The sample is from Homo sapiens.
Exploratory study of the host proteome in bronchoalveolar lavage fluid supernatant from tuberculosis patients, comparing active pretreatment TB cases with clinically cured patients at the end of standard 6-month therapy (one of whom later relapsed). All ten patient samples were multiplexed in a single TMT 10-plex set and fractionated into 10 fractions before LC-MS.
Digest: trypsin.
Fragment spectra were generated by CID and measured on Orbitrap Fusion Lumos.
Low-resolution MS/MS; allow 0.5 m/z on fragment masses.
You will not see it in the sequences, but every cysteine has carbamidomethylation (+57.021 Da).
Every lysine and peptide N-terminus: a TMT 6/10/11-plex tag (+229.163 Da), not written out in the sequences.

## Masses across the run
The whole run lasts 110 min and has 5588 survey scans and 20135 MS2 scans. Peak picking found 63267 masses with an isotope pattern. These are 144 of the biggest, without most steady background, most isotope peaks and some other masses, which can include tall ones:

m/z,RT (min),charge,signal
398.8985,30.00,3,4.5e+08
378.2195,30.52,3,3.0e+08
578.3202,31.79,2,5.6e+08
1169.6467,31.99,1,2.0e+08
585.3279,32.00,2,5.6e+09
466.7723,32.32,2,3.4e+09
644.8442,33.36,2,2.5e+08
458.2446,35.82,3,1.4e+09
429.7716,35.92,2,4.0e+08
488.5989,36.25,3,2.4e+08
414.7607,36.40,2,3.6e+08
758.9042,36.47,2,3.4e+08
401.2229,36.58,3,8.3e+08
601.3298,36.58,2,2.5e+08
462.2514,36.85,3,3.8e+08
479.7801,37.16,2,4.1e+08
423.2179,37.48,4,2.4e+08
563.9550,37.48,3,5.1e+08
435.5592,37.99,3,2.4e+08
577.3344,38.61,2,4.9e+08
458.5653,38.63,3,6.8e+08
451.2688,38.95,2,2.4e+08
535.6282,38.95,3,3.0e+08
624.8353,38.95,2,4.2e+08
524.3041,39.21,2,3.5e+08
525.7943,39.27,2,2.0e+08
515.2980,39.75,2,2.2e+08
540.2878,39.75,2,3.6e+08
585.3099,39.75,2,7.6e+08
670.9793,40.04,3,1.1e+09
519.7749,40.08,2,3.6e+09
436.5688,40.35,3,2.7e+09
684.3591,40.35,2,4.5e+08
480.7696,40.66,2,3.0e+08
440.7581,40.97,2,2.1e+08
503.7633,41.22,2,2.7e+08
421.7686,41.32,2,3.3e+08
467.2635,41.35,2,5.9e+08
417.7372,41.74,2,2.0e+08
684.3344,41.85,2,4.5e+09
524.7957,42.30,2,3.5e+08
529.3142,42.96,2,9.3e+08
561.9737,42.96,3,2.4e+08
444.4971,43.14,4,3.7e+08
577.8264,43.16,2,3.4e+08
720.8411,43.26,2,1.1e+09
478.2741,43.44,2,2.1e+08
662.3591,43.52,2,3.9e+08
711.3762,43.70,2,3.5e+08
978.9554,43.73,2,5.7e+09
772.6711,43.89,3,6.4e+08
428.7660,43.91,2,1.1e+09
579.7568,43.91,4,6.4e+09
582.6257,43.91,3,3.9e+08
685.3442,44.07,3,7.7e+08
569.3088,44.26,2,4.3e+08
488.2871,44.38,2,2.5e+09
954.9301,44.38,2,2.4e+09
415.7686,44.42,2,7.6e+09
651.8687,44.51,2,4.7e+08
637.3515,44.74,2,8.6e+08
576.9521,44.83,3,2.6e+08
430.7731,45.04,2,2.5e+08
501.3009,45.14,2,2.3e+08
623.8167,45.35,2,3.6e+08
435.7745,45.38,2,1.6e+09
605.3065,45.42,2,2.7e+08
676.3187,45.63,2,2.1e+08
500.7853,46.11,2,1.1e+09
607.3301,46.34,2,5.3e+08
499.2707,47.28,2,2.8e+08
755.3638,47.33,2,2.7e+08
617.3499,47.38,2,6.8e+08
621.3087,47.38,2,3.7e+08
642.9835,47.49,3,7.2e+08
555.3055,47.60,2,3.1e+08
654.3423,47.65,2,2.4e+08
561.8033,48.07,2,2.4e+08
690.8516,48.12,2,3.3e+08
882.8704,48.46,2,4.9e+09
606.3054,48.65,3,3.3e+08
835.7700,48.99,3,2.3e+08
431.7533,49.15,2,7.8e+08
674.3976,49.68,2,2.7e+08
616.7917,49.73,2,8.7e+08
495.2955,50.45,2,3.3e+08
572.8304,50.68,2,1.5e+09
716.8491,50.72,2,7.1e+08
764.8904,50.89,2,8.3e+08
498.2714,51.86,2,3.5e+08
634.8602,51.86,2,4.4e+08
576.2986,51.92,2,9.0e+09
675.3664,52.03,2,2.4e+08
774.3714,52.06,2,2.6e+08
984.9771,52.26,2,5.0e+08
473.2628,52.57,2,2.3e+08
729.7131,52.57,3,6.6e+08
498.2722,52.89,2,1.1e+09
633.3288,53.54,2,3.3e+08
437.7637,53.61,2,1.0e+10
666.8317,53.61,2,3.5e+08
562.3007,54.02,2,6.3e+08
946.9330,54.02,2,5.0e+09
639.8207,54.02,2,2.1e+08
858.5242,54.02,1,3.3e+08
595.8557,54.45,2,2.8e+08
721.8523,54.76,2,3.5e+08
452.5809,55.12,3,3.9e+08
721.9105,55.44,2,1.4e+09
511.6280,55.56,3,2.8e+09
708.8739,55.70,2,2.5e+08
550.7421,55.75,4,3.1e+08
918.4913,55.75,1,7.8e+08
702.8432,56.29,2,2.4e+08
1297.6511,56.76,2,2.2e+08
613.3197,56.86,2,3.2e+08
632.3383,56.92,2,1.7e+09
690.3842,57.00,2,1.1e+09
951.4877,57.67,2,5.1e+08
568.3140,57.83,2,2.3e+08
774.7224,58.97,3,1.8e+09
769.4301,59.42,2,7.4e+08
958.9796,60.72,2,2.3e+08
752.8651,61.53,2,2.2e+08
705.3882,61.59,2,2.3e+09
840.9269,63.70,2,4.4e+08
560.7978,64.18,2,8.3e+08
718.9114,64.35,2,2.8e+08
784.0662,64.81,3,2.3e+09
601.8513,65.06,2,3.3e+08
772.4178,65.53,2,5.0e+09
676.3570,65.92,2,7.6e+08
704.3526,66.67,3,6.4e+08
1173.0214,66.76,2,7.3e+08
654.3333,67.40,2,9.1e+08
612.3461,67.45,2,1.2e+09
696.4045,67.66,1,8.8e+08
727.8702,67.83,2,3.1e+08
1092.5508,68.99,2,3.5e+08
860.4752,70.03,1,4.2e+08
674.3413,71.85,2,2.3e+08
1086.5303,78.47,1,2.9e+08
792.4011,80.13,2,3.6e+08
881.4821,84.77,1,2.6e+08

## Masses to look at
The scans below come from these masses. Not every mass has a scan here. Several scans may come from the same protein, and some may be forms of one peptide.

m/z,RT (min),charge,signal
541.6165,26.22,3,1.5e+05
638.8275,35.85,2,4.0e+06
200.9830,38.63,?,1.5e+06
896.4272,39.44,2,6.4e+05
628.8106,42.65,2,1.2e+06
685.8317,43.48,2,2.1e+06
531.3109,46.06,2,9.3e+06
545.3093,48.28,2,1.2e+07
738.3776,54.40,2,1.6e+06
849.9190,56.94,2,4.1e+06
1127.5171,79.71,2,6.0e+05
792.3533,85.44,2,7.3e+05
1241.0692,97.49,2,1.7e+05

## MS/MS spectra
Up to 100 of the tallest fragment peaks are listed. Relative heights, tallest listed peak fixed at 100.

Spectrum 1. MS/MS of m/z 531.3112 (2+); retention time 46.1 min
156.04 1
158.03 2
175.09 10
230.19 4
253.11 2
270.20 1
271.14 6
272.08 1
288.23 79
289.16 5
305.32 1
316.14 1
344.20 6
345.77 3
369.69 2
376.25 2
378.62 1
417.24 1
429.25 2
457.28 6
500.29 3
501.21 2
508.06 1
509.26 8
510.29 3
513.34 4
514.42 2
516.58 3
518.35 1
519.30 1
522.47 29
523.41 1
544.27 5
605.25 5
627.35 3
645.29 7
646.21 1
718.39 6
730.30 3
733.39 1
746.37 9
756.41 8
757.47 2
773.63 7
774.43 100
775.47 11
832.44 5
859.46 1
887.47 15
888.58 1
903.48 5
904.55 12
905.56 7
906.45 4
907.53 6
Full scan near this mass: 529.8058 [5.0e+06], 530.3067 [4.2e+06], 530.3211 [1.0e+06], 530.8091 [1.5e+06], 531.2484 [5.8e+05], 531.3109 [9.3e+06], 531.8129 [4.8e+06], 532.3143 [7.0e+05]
Peptide call: NLSTEIR - very high
Protein: Transmembrane channel-like protein 5 (TMC5, Q6UXY8)
Fragment ions: 175.09 -> y1, 271.14 -> y2-17, 288.23 -> y2, 344.20 -> b1, 417.24 -> y3, 429.25 -> a2, 457.28 -> b2, 500.29 -> y4-18, 522.47 -> parent-18^2+, 544.27 -> b3, 605.25 -> y5, 627.35 -> b4-18, 645.29 -> b4, 646.21 -> b4 13C, 718.39 -> y6, 746.37 -> a5, 756.41 -> b5-18, 757.47 -> b5-18 13C, 774.43 -> b5, 775.47 -> b5 13C, 887.47 -> b6, 888.58 -> b6 13C

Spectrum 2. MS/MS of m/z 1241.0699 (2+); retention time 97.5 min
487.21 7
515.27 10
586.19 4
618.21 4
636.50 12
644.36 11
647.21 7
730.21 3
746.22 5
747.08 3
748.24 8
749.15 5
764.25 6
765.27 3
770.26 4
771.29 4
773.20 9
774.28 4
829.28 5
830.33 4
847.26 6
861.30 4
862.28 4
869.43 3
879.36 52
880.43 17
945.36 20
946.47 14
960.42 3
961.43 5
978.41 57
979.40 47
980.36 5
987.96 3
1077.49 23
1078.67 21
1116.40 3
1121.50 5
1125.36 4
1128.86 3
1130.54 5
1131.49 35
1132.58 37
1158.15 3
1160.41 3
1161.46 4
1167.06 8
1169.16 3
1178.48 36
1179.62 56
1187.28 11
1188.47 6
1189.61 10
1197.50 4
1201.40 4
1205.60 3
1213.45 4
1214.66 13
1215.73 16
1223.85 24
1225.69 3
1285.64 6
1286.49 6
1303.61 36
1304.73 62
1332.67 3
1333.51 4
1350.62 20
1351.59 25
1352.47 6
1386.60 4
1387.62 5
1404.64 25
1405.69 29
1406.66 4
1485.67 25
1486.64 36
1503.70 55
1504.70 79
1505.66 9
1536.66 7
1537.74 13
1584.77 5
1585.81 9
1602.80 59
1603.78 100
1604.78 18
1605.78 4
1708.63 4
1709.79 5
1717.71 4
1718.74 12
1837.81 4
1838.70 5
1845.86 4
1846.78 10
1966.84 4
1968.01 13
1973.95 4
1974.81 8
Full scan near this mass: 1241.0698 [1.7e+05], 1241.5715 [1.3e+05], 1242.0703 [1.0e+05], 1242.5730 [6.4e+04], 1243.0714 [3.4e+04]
Peptide call: DAVEEGDWTATVVDQQDCTL - very high
Protein: Protein-glutamine gamma-glutamyltransferase 2 (TGM2, P21980)
Fragment ions: 487.21 -> a3, 515.27 -> b3, 618.21 -> y5-18, 644.36 -> b4, 746.22 -> y6-18, 747.08 -> y6-18 13C, 764.25 -> y6, 765.27 -> y6 13C, 773.20 -> b5, 774.28 -> b5 13C, 861.30 -> y7-18, 862.28 -> y7-17, 879.36 -> y7, 880.43 -> y7 13C, 945.36 -> b7, 946.47 -> b7 13C, 960.42 -> y8-18, 961.43 -> y8-17, 978.41 -> y8, 1077.49 -> y9, 1131.49 -> b8, 1161.46 -> y10-17, 1178.48 -> y10, 1214.66 -> b9-18, 1285.64 -> b10-18, 1303.61 -> b10, 1332.67 -> y12-18, 1333.51 -> y12-17, 1350.62 -> y12, 1386.60 -> b11-18, 1404.64 -> b11, 1485.67 -> b12-18, 1503.70 -> b12, 1536.66 -> y13, 1584.77 -> b13-18, 1602.80 -> b13, 1717.71 -> b14, 1837.81 -> y16, 1838.70 -> y16 13C, 1845.86 -> b15, 1966.84 -> y17, 1973.95 -> b16

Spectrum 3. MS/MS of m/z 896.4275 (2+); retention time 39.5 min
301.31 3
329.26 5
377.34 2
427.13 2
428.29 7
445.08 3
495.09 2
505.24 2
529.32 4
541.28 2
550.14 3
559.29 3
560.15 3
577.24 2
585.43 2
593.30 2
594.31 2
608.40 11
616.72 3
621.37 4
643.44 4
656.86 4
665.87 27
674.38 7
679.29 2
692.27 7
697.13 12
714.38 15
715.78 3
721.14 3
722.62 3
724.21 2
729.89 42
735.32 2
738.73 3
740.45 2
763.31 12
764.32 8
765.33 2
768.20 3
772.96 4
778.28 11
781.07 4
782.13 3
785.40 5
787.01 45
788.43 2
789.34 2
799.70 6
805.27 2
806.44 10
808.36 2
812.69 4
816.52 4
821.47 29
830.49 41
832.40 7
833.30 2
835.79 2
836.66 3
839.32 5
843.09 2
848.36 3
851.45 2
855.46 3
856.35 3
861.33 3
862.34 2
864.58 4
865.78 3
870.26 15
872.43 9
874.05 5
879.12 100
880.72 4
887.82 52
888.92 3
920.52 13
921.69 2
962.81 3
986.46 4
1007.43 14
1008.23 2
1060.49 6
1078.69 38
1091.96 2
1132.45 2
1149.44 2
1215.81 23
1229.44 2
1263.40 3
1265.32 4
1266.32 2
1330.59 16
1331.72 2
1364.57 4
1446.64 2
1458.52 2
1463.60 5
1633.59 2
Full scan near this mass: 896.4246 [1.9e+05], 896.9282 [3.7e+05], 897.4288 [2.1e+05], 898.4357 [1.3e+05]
Peptide call: VVTNYNSAHDQNSN - very high
Protein: Protein-glutamine gamma-glutamyltransferase 2 (TGM2, P21980)
Fragment ions: 301.31 -> a1, 329.26 -> b1, 428.29 -> b2, 445.08 -> y4-17, 529.32 -> b3, 559.29 -> y5-18, 577.24 -> y5, 608.40 -> b9^2+, 643.44 -> b4, 665.87 -> b10^2+, 697.13 -> y6-17, 714.38 -> y6, 729.89 -> b11^2+, 785.40 -> y7, 787.01 -> b12^2+, 788.43 -> b5-18, 789.34 -> b5-17, 806.44 -> b5, 821.47 -> b13-18^2+, 830.49 -> b13^2+, 872.43 -> y8, 887.82 -> parent-18^2+, 920.52 -> b6, 921.69 -> b6 13C, 986.46 -> y9, 1007.43 -> b7, 1060.49 -> b8-18, 1078.69 -> b8, 1149.44 -> y10, 1215.81 -> b9, 1263.40 -> y11, 1330.59 -> b10, 1331.72 -> b10 13C, 1364.57 -> y12, 1446.64 -> y13-17, 1463.60 -> y13

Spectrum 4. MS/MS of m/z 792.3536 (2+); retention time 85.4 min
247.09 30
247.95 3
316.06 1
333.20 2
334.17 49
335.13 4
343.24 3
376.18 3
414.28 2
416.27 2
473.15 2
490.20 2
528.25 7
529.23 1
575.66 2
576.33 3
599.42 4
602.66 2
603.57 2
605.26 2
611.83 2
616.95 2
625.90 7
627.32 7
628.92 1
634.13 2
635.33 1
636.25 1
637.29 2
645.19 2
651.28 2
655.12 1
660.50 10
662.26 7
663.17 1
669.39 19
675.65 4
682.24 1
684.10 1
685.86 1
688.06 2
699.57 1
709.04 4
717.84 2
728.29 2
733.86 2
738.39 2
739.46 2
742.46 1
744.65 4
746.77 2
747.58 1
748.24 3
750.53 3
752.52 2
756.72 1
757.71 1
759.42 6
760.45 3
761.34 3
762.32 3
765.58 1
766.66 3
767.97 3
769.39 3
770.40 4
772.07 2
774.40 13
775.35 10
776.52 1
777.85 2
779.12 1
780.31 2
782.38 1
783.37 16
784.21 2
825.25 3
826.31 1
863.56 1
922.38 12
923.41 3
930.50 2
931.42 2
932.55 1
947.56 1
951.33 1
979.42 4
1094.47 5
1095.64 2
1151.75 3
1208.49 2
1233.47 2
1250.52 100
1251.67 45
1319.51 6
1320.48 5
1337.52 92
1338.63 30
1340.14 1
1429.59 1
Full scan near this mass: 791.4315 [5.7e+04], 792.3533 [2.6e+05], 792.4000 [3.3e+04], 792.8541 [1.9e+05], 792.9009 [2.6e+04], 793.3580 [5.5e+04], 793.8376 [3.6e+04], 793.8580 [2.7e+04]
Peptide call: WDNNYGDGVSPM - very high
Protein: Protein-glutamine gamma-glutamyltransferase 2 (TGM2, P21980)
Fragment ions: 247.09 -> y2, 334.17 -> y3, 490.20 -> y5, 627.32 -> b3-18, 662.26 -> y7, 663.17 -> y7 13C, 759.42 -> b4, 760.45 -> b4 13C, 783.37 -> parent-18^2+, 825.25 -> y8, 826.31 -> y8 13C, 922.38 -> b5, 923.41 -> b5 13C, 979.42 -> b6, 1094.47 -> b7, 1095.64 -> b7 13C, 1250.52 -> b9, 1251.67 -> b9 13C, 1319.51 -> b10-18, 1337.52 -> b10, 1338.63 -> b10 13C

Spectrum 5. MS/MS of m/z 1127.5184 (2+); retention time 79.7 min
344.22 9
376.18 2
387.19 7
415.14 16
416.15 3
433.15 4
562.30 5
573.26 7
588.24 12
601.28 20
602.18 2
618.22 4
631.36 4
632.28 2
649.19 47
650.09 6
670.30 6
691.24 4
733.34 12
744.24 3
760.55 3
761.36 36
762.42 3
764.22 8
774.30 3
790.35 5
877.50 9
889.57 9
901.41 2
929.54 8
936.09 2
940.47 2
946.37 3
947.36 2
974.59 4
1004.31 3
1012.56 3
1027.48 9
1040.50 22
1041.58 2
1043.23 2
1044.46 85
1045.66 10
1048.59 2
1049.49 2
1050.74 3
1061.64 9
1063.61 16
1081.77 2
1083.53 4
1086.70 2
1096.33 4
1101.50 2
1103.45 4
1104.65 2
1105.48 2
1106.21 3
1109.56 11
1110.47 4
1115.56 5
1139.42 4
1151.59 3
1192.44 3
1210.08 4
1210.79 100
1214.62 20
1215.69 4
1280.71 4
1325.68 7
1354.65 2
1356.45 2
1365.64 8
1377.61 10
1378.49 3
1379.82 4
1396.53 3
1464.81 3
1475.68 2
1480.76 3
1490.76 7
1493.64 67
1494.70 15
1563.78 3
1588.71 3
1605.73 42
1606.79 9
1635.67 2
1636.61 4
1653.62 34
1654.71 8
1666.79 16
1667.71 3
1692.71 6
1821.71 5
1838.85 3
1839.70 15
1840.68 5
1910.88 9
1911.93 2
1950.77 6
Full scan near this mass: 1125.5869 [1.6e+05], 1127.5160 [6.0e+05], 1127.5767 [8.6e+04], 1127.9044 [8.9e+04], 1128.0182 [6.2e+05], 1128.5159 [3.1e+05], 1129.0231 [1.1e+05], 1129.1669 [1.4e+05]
Peptide call: NAWCPADAVYLDSEEER - very high
Protein: Protein-glutamine gamma-glutamyltransferase 2 (TGM2, P21980)
Fragment ions: 344.22 -> b1, 387.19 -> a2, 415.14 -> b2, 433.15 -> y3, 562.30 -> y4, 573.26 -> a3, 601.28 -> b3, 602.18 -> b3 13C, 631.36 -> y5-18, 649.19 -> y5, 650.09 -> y5 13C, 733.34 -> a4, 744.24 -> b4-17, 761.36 -> b4, 762.42 -> b4 13C, 764.22 -> y6, 877.50 -> y7, 901.41 -> a6, 929.54 -> b6, 1027.48 -> b7-17, 1040.50 -> y8, 1041.58 -> y8 13C, 1044.46 -> b7, 1045.66 -> b7 13C, 1115.56 -> b8, 1139.42 -> y9, 1192.44 -> y10-18, 1210.79 -> y10, 1214.62 -> b9, 1215.69 -> b9 13C, 1325.68 -> y11, 1377.61 -> b10, 1396.53 -> y12, 1475.68 -> y13-18, 1490.76 -> b11, 1493.64 -> y13, 1494.70 -> y13 13C, 1588.71 -> b12-17, 1605.73 -> b12, 1606.79 -> b12 13C, 1635.67 -> y14-18, 1636.61 -> y14-17, 1653.62 -> y14, 1654.71 -> y14 13C, 1692.71 -> b13, 1839.70 -> y15, 1840.68 -> y15 13C, 1910.88 -> y16, 1911.93 -> y16 13C, 1950.77 -> b15

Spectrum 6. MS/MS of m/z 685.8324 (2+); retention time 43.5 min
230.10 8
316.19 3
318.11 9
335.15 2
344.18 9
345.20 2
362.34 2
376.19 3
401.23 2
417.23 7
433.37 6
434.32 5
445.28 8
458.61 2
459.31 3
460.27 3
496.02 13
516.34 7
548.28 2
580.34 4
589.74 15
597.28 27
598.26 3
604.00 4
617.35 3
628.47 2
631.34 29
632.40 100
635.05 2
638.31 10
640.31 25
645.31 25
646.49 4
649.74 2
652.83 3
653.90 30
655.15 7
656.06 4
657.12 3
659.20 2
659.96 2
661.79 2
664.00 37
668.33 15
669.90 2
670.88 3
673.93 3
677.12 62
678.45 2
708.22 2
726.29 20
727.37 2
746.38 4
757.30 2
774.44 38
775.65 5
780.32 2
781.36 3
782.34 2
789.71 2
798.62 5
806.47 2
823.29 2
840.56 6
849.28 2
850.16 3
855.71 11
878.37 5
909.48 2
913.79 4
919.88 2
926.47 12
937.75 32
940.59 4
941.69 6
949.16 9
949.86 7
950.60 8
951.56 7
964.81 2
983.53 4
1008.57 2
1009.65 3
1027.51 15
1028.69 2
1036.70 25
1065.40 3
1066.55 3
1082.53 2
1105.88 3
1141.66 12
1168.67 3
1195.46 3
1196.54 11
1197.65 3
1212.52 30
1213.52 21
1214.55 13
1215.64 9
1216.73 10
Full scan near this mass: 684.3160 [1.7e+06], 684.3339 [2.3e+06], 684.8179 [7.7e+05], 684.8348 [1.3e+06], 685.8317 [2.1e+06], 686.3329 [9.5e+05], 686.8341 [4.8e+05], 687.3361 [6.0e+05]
Peptide call: NTAEEYVCR - very high
Protein: Protein-glutamine gamma-glutamyltransferase 2 (TGM2, P21980)
Fragment ions: 316.19 -> a1, 318.11 -> y2-17, 335.15 -> y2, 344.18 -> b1, 445.28 -> b2, 516.34 -> b3, 580.34 -> y4-17, 597.28 -> y4, 598.26 -> y4 13C, 628.47 -> b4-17, 645.31 -> b4, 646.49 -> b4 13C, 677.12 -> parent-18^2+, 726.29 -> y5, 727.37 -> y5 13C, 774.44 -> b5, 926.47 -> y7, 937.75 -> b6, 1027.51 -> y8, 1028.69 -> y8 13C, 1036.70 -> b7, 1196.54 -> b8, 1197.65 -> b8 13C

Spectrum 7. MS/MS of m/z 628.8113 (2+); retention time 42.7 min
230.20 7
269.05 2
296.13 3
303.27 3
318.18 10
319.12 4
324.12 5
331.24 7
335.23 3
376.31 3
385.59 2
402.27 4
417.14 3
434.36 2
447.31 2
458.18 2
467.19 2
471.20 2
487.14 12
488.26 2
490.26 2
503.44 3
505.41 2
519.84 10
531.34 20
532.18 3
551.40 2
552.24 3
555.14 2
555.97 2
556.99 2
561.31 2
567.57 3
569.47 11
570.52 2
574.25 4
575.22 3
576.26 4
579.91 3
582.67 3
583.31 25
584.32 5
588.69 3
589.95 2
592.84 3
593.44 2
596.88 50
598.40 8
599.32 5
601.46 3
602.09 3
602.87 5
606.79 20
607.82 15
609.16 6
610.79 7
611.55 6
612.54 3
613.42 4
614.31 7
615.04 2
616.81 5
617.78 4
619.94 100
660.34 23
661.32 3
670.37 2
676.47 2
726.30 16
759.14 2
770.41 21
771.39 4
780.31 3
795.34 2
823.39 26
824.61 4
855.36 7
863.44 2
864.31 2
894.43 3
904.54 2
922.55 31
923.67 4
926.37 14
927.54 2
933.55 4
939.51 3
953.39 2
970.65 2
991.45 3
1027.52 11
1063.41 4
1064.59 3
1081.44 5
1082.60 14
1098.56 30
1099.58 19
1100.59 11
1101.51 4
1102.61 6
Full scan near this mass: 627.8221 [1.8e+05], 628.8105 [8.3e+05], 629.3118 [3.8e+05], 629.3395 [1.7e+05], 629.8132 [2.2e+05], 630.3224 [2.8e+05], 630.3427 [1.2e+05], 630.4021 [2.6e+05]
Compared with scan 6, the neutral mass is about 114.04 Da lighter. The peaks in common include that scan's y2, y5 and y7. Shifted by that mass: that scan's b2 to 331.24 (b1 here), b3 to 402.27 (b2 here), b4 to 531.34 (b3 here), b5 to 660.34 (b4 here), b6 to 823.39 (b5 here).
Peptide call: TAEEYVCR - very high
Protein: Protein-glutamine gamma-glutamyltransferase 2 (TGM2, P21980)
Fragment ions: 303.27 -> a1, 318.18 -> y2-17, 331.24 -> b1, 335.23 -> y2, 402.27 -> b2, 417.14 -> y3-17, 531.34 -> b3, 532.18 -> b3 13C, 619.94 -> parent-18^2+, 660.34 -> b4, 661.32 -> b4 13C, 726.30 -> y5, 823.39 -> b5, 855.36 -> y6, 904.54 -> b6-18, 922.55 -> b6, 923.67 -> b6 13C, 926.37 -> y7, 927.54 -> y7 13C, 1082.60 -> b7

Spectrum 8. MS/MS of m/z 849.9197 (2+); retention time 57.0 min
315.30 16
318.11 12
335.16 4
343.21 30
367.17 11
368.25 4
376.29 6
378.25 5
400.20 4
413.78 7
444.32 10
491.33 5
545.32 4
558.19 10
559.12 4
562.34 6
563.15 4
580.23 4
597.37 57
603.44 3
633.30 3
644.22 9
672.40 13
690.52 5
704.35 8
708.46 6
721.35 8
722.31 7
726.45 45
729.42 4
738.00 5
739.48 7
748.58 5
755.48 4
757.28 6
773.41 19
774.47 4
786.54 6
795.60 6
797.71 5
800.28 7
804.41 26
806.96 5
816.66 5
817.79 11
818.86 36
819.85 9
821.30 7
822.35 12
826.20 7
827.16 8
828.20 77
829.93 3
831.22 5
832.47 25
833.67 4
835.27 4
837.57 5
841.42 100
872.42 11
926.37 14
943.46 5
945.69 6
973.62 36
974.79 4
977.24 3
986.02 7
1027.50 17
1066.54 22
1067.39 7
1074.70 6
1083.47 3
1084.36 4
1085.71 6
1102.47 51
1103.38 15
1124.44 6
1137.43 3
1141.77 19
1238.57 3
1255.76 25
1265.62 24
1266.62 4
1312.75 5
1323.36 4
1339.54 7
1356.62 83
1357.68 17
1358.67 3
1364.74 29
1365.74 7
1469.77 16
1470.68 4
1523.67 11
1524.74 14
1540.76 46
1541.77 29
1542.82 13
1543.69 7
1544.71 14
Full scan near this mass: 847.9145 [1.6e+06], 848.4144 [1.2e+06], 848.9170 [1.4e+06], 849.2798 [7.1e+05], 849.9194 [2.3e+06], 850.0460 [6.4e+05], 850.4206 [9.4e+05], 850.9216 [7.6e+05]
Against scan 6, this peptide measures about 328.17 Da heavier. The peaks in common include that scan's y2, y4, y5, y7 and y8. Shifted by that mass: that scan's b1 to 672.40 (b4 here), b2 to 773.41 (b5 here), b4 to 973.62 (b7 here), b5 to 1102.47 (b8 here), b6 to 1265.62 (b9 here).
Peptide call: ITNNTAEEYVCR - very high
Protein: Protein-glutamine gamma-glutamyltransferase 2 (TGM2, P21980)
Fragment ions: 315.30 -> a1, 318.11 -> y2-17, 335.16 -> y2, 343.21 -> b1, 444.32 -> b2, 558.19 -> b3, 559.12 -> b3 13C, 580.23 -> y4-17, 597.37 -> y4, 672.40 -> b4, 708.46 -> y5-18, 726.45 -> y5, 755.48 -> b5-18, 773.41 -> b5, 774.47 -> b5 13C, 926.37 -> y7, 973.62 -> b7, 974.79 -> b7 13C, 1027.50 -> y8, 1085.71 -> b8-17, 1102.47 -> b8, 1103.38 -> b8 13C, 1124.44 -> y9-17, 1141.77 -> y9, 1238.57 -> y10-17, 1255.76 -> y10, 1265.62 -> b9, 1266.62 -> b9 13C, 1339.54 -> y11-17, 1356.62 -> y11, 1357.68 -> y11 13C, 1364.74 -> b10, 1365.74 -> b10 13C, 1524.74 -> b11

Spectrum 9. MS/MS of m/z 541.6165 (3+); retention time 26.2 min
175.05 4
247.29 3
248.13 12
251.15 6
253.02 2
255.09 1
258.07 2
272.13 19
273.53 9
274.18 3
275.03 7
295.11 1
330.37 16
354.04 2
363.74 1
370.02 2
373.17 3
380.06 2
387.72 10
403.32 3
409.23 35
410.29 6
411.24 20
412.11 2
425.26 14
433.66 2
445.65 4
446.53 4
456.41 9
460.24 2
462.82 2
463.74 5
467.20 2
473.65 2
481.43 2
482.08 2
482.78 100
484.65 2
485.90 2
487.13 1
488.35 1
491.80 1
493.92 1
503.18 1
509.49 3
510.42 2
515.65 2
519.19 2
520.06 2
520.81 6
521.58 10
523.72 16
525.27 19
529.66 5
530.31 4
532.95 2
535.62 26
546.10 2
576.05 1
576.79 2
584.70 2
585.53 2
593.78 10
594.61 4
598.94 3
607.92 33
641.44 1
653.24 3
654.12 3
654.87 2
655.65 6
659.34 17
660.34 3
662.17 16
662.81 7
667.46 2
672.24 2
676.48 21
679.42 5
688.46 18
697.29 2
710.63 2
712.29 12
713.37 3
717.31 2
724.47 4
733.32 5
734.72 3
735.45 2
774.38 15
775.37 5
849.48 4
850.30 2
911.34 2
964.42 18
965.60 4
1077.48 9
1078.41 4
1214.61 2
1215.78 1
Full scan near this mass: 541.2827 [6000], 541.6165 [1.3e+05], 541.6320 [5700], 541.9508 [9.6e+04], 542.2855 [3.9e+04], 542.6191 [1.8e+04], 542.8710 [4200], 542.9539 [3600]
Peptide call: no reliable match

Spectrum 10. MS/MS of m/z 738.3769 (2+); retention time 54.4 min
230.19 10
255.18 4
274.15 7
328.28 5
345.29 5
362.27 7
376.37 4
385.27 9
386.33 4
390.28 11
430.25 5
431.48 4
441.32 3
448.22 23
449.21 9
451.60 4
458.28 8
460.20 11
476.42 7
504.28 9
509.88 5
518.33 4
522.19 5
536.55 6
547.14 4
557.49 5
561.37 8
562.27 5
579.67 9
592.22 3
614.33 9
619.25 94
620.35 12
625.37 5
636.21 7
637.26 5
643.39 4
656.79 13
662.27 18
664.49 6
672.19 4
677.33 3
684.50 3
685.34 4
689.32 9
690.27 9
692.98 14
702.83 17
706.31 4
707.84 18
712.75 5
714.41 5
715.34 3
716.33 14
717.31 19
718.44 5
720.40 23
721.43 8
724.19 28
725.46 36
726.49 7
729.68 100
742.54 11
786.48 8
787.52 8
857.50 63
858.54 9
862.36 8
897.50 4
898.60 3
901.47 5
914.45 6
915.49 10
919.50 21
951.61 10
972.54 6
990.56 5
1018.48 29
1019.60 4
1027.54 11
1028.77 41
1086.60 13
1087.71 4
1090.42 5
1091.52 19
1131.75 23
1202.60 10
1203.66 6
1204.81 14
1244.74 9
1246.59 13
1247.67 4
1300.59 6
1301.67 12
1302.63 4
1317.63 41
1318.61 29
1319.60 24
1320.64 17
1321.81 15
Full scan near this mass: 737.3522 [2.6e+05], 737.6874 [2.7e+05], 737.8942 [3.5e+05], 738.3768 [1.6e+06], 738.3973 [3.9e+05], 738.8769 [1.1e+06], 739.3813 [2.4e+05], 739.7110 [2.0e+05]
Peptide call: CNDDQGVLLGR - very high
Protein: Protein-glutamine gamma-glutamyltransferase 2 (TGM2, P21980)
Fragment ions: 328.28 -> y3-17, 345.29 -> y3, 362.27 -> a1, 390.28 -> b1, 441.32 -> y4-17, 458.28 -> y4, 476.42 -> a2, 504.28 -> b2, 557.49 -> y5, 614.33 -> y6, 619.25 -> b3, 620.35 -> b3 13C, 706.31 -> a4, 716.33 -> b4-18, 717.31 -> b4-17, 718.44 -> b4-17 13C, 725.46 -> y7-17, 726.49 -> y7-17 13C, 729.68 -> parent-18^2+, 742.54 -> y7, 857.50 -> y8, 858.54 -> y8 13C, 862.36 -> b5, 901.47 -> b6-18, 919.50 -> b6, 972.54 -> y9, 1018.48 -> b7, 1019.60 -> b7 13C, 1086.60 -> y10, 1087.71 -> y10 13C, 1131.75 -> b8, 1244.74 -> b9, 1301.67 -> b10, 1302.63 -> b10 13C

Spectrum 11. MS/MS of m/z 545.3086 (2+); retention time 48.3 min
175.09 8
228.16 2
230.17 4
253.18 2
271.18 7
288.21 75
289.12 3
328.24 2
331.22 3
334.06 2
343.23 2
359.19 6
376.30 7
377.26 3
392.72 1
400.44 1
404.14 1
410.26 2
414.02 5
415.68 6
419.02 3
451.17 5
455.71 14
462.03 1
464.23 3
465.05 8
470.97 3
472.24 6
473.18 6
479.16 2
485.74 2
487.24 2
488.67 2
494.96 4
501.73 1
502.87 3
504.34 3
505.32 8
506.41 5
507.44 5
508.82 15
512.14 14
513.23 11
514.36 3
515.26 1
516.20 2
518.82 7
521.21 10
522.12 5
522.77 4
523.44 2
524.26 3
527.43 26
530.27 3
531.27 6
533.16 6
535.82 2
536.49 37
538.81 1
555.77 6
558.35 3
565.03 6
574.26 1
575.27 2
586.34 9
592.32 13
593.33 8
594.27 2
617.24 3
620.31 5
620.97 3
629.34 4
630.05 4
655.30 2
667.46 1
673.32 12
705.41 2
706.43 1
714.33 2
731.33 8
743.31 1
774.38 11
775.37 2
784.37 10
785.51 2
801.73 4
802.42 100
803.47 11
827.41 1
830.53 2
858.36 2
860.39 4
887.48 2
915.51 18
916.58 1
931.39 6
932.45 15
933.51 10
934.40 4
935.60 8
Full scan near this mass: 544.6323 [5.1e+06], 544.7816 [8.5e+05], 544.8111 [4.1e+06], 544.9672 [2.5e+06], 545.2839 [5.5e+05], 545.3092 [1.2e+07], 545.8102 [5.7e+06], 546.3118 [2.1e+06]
Peptide call: ENLSELR - high
Protein: Transmembrane channel-like protein 5 (TMC5, Q6UXY8)
Fragment ions: 175.09 -> y1, 271.18 -> y2-17, 288.21 -> y2, 331.22 -> a1, 359.19 -> b1, 473.18 -> b2, 504.34 -> y4, 536.49 -> parent-18^2+, 558.35 -> a3, 586.34 -> b3, 655.30 -> b4-18, 673.32 -> b4, 731.33 -> y6, 774.38 -> a5, 784.37 -> b5-18, 802.42 -> b5, 803.47 -> b5 13C, 915.51 -> b6, 916.58 -> b6 13C

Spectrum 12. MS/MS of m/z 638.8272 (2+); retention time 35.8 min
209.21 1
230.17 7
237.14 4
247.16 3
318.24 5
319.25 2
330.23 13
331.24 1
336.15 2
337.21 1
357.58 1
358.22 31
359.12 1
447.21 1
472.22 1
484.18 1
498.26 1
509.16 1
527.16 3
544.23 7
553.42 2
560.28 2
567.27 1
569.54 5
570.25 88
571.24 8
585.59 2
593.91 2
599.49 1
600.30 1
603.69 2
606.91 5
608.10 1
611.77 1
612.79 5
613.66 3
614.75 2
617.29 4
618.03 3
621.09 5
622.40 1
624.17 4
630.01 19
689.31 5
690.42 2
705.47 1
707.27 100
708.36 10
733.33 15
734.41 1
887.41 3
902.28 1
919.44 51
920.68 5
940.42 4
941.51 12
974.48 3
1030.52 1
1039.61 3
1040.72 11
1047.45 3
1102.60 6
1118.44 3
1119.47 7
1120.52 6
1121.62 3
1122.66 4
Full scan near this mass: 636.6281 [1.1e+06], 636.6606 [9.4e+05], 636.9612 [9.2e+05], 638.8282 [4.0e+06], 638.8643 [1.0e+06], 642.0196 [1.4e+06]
Peptide call: QPDYPGSQR - very high
Protein: Transmembrane channel-like protein 5 (TMC5, Q6UXY8)
Fragment ions: 330.23 -> a1, 358.22 -> b1, 359.12 -> b1 13C, 527.16 -> y5-17, 544.23 -> y5, 570.25 -> b3, 571.24 -> b3 13C, 630.01 -> parent-18^2+, 689.31 -> y6-18, 690.42 -> y6-18 13C, 707.27 -> y6, 708.36 -> y6 13C, 733.33 -> b4, 734.41 -> b4 13C, 887.41 -> b6, 919.44 -> y8, 974.48 -> b7, 1102.60 -> b8

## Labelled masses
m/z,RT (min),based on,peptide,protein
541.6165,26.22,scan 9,unassigned,-
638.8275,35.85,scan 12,QPDYPGSQR,TMC5
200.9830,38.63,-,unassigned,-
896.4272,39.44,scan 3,VVTNYNSAHDQNSN,TGM2
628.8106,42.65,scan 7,TAEEYVCR,TGM2
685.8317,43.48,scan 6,NTAEEYVCR,TGM2
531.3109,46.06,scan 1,NLSTEIR,TMC5
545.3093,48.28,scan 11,ENLSELR,TMC5
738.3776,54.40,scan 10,CNDDQGVLLGR,TGM2
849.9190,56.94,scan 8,ITNNTAEEYVCR,TGM2
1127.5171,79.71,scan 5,NAWCPADAVYLDSEEER,TGM2
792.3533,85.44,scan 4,WDNNYGDGVSPM,TGM2
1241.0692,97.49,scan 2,DAVEEGDWTATVVDQQDCTL,TGM2

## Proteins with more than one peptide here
- Scans 1, 11 and 12: 3 peptides of Transmembrane channel-like protein 5 (TMC5, Q6UXY8). These scans cover residues 125-133 and 588-601 of its 1006 residues.
- Scans 2, 3, 4, 5, 6, 7, 8 and 10: 8 peptides of Protein-glutamine gamma-glutamyltransferase 2 (TGM2, P21980). These scans cover residues 81-100, 140-156, 230-252, 297-310 and 495-506 of its 687 residues.